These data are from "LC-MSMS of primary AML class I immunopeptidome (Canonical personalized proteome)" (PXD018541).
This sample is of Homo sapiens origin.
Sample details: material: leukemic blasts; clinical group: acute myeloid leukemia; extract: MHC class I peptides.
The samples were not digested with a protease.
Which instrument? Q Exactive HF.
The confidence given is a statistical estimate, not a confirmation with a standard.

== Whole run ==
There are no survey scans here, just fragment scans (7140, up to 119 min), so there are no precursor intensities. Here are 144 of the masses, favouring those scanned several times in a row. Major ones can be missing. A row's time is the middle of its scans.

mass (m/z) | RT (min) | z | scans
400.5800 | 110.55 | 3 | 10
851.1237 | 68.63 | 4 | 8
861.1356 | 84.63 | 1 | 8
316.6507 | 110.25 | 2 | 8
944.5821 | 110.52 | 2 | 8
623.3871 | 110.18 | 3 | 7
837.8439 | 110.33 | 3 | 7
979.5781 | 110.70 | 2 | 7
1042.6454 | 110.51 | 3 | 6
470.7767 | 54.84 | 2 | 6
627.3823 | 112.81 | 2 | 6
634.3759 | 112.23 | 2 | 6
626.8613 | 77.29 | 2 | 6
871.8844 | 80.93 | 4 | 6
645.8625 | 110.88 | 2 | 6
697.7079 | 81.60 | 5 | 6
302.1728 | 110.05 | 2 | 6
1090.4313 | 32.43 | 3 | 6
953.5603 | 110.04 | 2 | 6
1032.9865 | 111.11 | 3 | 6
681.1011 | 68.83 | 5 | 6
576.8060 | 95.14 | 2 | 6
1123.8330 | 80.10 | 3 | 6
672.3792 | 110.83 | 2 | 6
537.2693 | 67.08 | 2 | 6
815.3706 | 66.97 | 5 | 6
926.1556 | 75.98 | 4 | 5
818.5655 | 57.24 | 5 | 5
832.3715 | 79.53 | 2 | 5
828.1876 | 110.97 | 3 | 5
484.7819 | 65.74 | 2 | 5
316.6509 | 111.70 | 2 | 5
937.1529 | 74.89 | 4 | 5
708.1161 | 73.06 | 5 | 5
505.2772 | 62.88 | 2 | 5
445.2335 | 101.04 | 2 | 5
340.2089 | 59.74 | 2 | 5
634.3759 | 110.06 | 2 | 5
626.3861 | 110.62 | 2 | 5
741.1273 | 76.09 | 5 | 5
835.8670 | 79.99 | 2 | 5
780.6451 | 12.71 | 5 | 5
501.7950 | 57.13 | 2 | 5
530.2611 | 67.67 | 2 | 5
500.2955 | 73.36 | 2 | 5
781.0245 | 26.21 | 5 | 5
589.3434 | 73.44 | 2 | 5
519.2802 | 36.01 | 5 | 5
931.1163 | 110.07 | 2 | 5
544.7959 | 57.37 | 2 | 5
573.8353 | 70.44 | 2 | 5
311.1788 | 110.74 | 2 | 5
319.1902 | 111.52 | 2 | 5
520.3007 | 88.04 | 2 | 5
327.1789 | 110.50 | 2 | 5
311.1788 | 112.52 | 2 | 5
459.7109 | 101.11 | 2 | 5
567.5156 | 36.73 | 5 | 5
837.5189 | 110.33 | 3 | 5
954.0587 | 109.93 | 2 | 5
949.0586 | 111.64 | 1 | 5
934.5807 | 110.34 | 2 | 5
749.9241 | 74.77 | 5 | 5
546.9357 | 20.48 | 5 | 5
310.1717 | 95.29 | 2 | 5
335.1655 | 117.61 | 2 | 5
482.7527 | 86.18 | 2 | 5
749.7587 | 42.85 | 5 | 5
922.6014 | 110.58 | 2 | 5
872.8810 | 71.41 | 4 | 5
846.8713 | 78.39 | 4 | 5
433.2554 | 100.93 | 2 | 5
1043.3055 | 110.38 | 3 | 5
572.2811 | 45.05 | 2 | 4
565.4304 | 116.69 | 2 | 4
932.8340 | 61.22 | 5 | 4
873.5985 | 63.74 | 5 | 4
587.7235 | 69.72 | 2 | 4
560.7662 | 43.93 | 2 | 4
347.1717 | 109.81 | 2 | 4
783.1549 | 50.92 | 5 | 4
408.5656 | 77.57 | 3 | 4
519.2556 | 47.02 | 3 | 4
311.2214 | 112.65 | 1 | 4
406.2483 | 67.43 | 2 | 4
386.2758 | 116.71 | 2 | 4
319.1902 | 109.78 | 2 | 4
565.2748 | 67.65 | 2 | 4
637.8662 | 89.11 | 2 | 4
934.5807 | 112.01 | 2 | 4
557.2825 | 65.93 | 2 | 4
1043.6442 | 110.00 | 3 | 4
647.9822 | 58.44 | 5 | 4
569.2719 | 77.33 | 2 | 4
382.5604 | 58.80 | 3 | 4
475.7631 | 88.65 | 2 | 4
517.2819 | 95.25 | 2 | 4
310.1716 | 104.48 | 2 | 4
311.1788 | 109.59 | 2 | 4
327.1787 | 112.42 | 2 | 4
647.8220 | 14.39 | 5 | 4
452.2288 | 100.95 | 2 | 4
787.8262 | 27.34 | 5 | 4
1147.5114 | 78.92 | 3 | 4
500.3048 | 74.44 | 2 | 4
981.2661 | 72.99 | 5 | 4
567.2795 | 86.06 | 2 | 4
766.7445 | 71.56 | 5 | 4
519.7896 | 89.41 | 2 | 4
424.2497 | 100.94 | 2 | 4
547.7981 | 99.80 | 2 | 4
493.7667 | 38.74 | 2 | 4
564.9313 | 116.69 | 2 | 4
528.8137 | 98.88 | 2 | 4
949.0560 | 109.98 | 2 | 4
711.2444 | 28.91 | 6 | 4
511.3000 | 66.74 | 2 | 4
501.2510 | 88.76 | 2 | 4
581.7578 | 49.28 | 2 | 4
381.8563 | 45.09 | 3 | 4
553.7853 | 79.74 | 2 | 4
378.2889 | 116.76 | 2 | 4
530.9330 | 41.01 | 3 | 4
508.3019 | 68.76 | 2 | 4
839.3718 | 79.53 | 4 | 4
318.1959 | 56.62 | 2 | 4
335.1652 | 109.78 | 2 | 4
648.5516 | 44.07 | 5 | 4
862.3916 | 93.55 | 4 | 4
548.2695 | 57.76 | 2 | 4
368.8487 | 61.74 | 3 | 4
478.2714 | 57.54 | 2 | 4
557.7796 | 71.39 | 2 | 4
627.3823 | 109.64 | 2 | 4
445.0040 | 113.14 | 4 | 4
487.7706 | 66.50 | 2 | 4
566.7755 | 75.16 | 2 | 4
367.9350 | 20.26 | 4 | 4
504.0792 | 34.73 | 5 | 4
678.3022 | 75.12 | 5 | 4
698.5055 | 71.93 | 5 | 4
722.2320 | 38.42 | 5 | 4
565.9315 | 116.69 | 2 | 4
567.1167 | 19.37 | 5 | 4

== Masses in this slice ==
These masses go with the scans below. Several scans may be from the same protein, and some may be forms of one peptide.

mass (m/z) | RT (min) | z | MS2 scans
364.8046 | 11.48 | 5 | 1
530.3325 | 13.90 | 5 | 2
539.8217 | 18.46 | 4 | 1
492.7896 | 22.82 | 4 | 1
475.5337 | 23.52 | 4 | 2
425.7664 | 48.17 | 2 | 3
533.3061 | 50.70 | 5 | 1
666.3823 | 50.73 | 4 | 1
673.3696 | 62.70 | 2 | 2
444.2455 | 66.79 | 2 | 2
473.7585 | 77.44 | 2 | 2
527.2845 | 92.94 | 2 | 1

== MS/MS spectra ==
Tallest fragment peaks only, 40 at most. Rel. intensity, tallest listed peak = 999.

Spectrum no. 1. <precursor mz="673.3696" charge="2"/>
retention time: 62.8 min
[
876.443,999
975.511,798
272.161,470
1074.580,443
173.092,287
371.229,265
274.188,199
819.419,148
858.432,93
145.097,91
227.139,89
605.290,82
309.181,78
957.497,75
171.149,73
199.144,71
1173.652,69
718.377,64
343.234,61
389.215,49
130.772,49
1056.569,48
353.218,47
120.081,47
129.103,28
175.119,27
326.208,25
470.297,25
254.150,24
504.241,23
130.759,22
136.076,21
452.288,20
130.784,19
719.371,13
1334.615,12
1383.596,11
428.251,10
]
Explained peaks:
876.443 y8
975.511 y9
272.161 b3
1074.580 y10
173.092 b2
371.229 b4
274.188 y2
819.419 y7
858.432 y8-H2O
145.097 a2
605.290 y5
957.497 y9-H2O
171.149 internal-VV-CO
199.144 internal-VV
1173.652 y11
718.377 y6
343.234 a4
389.215 y3
1056.569 y10-H2O
353.218 b4-H2O
175.119 y1
470.297 b5
254.150 b3-H2O
504.241 y4
452.288 b5-H2O
First choice: TAVVVGTITDDVR
Assignment confidence: 99%
Alternatives: n/a
Protein: Large ribosomal subunit protein eL18 (RPL18, Q07020)

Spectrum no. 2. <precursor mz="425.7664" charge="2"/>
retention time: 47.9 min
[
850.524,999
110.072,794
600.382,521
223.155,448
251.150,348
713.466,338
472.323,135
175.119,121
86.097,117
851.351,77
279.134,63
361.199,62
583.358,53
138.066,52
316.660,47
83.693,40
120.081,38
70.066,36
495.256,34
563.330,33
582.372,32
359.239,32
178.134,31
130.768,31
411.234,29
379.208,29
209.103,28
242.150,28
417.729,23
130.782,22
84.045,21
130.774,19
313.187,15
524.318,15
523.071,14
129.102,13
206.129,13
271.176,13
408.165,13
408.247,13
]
Explained peaks: no assignments
First choice: unassigned

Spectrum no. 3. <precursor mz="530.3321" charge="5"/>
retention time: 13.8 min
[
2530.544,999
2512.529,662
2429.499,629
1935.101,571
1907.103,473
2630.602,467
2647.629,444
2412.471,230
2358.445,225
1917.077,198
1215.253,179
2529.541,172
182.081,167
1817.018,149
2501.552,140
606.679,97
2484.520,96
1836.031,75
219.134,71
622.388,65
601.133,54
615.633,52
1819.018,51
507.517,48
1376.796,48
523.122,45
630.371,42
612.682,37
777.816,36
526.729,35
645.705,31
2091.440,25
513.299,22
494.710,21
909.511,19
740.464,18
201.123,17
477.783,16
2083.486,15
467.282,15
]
Explained peaks:
2530.544 b22
2512.529 b22-H2O
2429.499 b21
2647.629 p
2412.471 b21-NH3
2358.445 b20
1215.253 b21 2+
219.134 y2
1376.796 b12
526.729 p-H2O 5+
201.123 y2-H2O
467.282 b8 2+
First choice: KRKYSAAKSKVEKKKKEKVLATV
Assignment confidence: 60%
Alternatives: n/a
Protein: Large ribosomal subunit protein eL6 (RPL6, Q02878), if the peptide is right

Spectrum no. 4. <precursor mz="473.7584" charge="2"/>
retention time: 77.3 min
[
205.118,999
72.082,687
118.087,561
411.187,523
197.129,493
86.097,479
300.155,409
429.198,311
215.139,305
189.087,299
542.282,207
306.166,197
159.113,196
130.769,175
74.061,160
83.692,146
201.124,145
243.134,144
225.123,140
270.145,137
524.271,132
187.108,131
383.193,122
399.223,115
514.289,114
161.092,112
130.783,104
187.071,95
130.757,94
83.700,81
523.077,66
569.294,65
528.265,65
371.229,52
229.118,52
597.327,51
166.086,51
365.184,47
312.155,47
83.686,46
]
Explained peaks:
205.118 y2
72.082 V immonium
118.087 y1
411.187 b4-H2O
86.097 L/I immonium
300.155 internal-IAD
429.198 b4
215.139 a2
189.087 internal-TS
542.282 b5
306.166 y3
74.061 T immonium
201.124 internal-VT
243.134 b2
225.123 b2-H2O
524.271 b5-H2O
187.108 y2-H2O
399.223 internal-ADLV
514.289 a5
161.092 internal-TS-CO
187.071 internal-AD
229.118 internal-DL
First choice: EIADLVTSV
Assignment confidence: 99%
Alternatives: n/a
Protein: Serine/threonine-protein phosphatase 4 regulatory subunit 3B (PPP4R3B, Q5MIZ7)

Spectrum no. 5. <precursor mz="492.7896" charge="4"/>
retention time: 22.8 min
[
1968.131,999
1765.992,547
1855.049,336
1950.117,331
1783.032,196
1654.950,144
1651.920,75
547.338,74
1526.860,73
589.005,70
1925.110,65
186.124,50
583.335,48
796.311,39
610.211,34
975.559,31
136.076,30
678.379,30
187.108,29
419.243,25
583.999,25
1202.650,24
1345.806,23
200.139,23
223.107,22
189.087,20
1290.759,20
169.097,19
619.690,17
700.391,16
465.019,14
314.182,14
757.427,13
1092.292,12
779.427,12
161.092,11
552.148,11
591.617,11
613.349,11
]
Explained peaks:
1968.131 p
1765.992 y14-NH3
1783.032 y14
1654.950 y13
547.338 y4
1526.860 y12
186.124 b2
136.076 Y immonium
678.379 y5
419.243 y3
1290.759 b11
169.097 b2-NH3
314.182 b3
779.427 y6
First choice: GKQKKTRKYATMKRML
Assignment confidence: 90%
Alternatives: n/a
Protein: rRNA-processing protein FCF1 homolog (FCF1, Q9Y324)

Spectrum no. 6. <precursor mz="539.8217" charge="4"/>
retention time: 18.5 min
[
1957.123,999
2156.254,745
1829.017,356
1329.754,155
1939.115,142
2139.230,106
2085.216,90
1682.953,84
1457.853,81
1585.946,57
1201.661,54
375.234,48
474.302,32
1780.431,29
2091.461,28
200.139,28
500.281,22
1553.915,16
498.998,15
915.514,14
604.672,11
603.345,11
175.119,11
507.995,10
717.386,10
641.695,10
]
Explained peaks:
1957.123 y18
2156.254 p
1829.017 y17
1329.754 y12
1939.115 y18-H2O
2085.216 y19
1682.953 b16
1457.853 y13
1585.946 y14
1201.661 y11
375.234 y3
474.302 y4
200.139 b2
1553.915 b15
603.345 y5
175.119 y1
717.386 y6
First choice: AKKGGEKKKGRSAINEVVTR
Assignment confidence: 99%
Alternatives: n/a
Protein: Large ribosomal subunit protein eL31 (RPL31, P62899)

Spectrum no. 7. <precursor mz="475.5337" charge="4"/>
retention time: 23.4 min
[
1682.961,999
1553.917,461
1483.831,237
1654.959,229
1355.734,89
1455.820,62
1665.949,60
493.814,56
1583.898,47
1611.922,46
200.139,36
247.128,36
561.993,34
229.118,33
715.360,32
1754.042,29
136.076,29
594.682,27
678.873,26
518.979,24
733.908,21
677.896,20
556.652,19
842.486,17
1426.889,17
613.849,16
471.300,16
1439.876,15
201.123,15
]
Compared with scan 6, the neutral mass is about 257.15 Da lighter. Shared peaks include that scan's b2, b15 and b16.
Explained peaks:
1682.961 b16
1553.917 b15
1654.959 a16
1665.949 b16-NH3
200.139 b2
229.118 internal-EV
594.682 b17 3+
1439.876 b14
201.123 internal-EV-CO
First choice: AKKGGEKKKGRSAINEVV
Assignment confidence: 90%
Alternatives: n/a
Protein: Large ribosomal subunit protein eL31 (RPL31, P62899)

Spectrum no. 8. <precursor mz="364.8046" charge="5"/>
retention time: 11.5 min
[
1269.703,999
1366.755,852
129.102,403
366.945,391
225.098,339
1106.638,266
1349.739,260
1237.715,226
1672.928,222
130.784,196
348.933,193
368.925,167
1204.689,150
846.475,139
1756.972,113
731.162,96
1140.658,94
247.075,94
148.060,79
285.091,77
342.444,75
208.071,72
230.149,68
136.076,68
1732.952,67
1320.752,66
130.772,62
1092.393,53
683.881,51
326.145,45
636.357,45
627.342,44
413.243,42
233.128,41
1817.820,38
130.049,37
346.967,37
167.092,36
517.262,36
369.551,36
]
Explained peaks:
1269.703 y10
1366.755 y11
225.098 b2
1106.638 y9
1349.739 y11-NH3
1672.928 b14
148.060 y1
230.149 internal-TK
136.076 Y immonium
1732.952 y14
683.881 y11 2+
326.145 b3
130.049 y1-H2O
369.551 y9 3+
First choice: SHTKPYVRSKGRKFE
Assignment confidence: 99%
Alternatives: n/a
Protein: Large ribosomal subunit protein eL18 (RPL18, Q07020)

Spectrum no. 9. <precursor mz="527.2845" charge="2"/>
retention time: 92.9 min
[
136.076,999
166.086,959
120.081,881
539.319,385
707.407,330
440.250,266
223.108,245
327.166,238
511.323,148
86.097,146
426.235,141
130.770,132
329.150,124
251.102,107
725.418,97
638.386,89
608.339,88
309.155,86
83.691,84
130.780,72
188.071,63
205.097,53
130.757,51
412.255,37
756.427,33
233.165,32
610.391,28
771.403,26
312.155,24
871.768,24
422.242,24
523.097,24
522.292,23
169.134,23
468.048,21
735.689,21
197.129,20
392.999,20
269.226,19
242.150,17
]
Explained peaks:
136.076 Y immonium
166.086 y1
120.081 F immonium
539.319 b5
707.407 b7-H2O
440.250 internal-PTQL
223.108 internal-SY-CO
327.166 internal-PTQ
511.323 a5
86.097 L/I immonium
426.235 b4
329.150 y2
251.102 internal-SY
725.418 b7
638.386 b6
309.155 internal-PTQ-H2O
610.391 a6
522.292 b5-NH3
169.134 a2
197.129 b2
242.150 internal-QL
First choice: VPTQLVSYF
Assignment confidence: 99%
Alternatives: n/a
Protein: Copine-1 (CPNE1, Q99829)

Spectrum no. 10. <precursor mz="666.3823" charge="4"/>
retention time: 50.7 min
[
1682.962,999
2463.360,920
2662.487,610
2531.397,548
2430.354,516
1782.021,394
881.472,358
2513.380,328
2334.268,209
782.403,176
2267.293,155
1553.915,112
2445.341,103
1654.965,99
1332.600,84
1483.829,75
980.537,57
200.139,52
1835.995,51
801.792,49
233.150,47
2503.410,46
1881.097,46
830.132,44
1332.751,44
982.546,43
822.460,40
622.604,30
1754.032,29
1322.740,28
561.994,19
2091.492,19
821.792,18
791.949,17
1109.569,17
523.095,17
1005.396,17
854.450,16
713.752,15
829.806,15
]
Relative to scan 6, the neutral mass is about 506.24 Da heavier. Shared peaks include that scan's b2, b15 and b16. Moved by the same mass: that scan's y3 to 881.472 (y7 here), y4 to 980.537 (y8 here), y5 to 1109.569 (y9 here), y12 to 1835.995 (y16 here), y18 to 2463.360 (y22 here).
Explained peaks:
1682.962 b16
2463.360 y22
2662.487 p
2531.397 b23
2430.354 b22
1782.021 b17
881.472 y7
2513.380 b23-H2O
782.403 y6
2267.293 b21
1553.915 b15
2445.341 y22-H2O
1654.965 a16
980.537 y8
200.139 b2
1835.995 y16
233.150 y2
2503.410 a23
1881.097 b18
982.546 y17 2+
1754.032 a17
821.792 y22 3+
1109.569 y9
854.450 y15 2+
First choice: AKKGGEKKKGRSAINEVVTREYTI
Assignment confidence: 90%
Alternatives: n/a
Protein: Large ribosomal subunit protein eL31 (RPL31, P62899)

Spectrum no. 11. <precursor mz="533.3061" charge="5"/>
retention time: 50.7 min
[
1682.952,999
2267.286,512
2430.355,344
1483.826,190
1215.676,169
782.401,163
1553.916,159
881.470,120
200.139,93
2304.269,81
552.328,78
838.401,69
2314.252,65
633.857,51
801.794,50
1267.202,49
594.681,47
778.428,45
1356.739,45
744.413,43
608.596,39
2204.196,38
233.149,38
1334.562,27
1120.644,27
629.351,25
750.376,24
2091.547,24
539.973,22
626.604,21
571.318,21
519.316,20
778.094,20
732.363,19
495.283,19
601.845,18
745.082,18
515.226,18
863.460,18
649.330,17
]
The same neutral mass as scan 10, at another charge and at about the same time. The peaks in common include scan 10's b2, b15, b16, b21, b22, y2, y6 and y7.
Explained peaks:
1682.952 b16
2267.286 b21
2430.355 b22
1215.676 b22 2+
782.401 y6
1553.916 b15
881.470 y7
200.139 b2
594.681 b17 3+
2204.196 y19-NH3
233.149 y2
571.318 b6
863.460 y7-H2O
First choice: AKKGGEKKKGRSAINEVVTREYTI
Assignment confidence: 90%
Alternatives: n/a
Protein: Large ribosomal subunit protein eL31 (RPL31, P62899)

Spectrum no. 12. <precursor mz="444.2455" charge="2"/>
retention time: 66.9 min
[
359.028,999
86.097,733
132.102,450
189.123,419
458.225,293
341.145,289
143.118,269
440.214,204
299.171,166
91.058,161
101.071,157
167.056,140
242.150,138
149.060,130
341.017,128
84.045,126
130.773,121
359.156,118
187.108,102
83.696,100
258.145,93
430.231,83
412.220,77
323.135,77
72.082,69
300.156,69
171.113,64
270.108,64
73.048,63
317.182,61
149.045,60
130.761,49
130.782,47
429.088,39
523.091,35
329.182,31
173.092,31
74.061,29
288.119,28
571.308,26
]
Explained peaks:
86.097 L/I immonium
132.102 y1
189.123 y2
458.225 b5
341.145 b4-H2O
440.214 b5-H2O
299.171 y3-H2O
101.071 Q immonium
242.150 internal-IQ
84.045 E-H2O immonium
359.156 b4
258.145 internal-SAV
430.231 a5
72.082 V immonium
300.156 y3-NH3
171.113 y2-H2O
270.108 b3-H2O
317.182 y3
329.182 internal-ASAV
173.092 a2
288.119 b3
571.308 b6
First choice: EASAVIQGL
Assignment confidence: 99%
Alternatives: n/a
Protein: WD repeat-containing protein 75 (WDR75, Q8IWA0)

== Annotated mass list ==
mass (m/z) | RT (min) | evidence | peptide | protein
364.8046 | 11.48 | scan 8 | SHTKPYVRSKGRKFE | RPL18
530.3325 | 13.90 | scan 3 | KRKYSAAKSKVEKKKKEKVLATV (uncertain) | RPL6, if the peptide is right
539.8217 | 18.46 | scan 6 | AKKGGEKKKGRSAINEVVTR | RPL31
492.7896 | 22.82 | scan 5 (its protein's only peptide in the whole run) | GKQKKTRKYATMKRML | FCF1 (rests on one peptide)
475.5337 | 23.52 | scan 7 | AKKGGEKKKGRSAINEVV | RPL31
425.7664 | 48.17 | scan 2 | unknown | -
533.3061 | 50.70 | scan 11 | AKKGGEKKKGRSAINEVVTREYTI | RPL31
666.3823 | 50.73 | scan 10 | AKKGGEKKKGRSAINEVVTREYTI | RPL31
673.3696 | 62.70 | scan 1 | TAVVVGTITDDVR | RPL18
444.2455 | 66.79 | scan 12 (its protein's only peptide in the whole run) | EASAVIQGL | WDR75 (rests on one peptide)
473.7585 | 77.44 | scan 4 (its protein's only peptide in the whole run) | EIADLVTSV | PPP4R3B (rests on one peptide)
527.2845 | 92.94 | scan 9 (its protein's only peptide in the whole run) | VPTQLVSYF | CPNE1 (rests on one peptide)

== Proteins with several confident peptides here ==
- Scans 1 and 8: 2 peptides of Large ribosomal subunit protein eL18 (RPL18, Q07020). These scans cover residues 79-91 and 161-175 of its 188 residues.
- Scans 6, 7, 10 and 11: 3 peptides of Large ribosomal subunit protein eL31 (RPL31, P62899). These scans cover residues 4-27 of its 125 residues.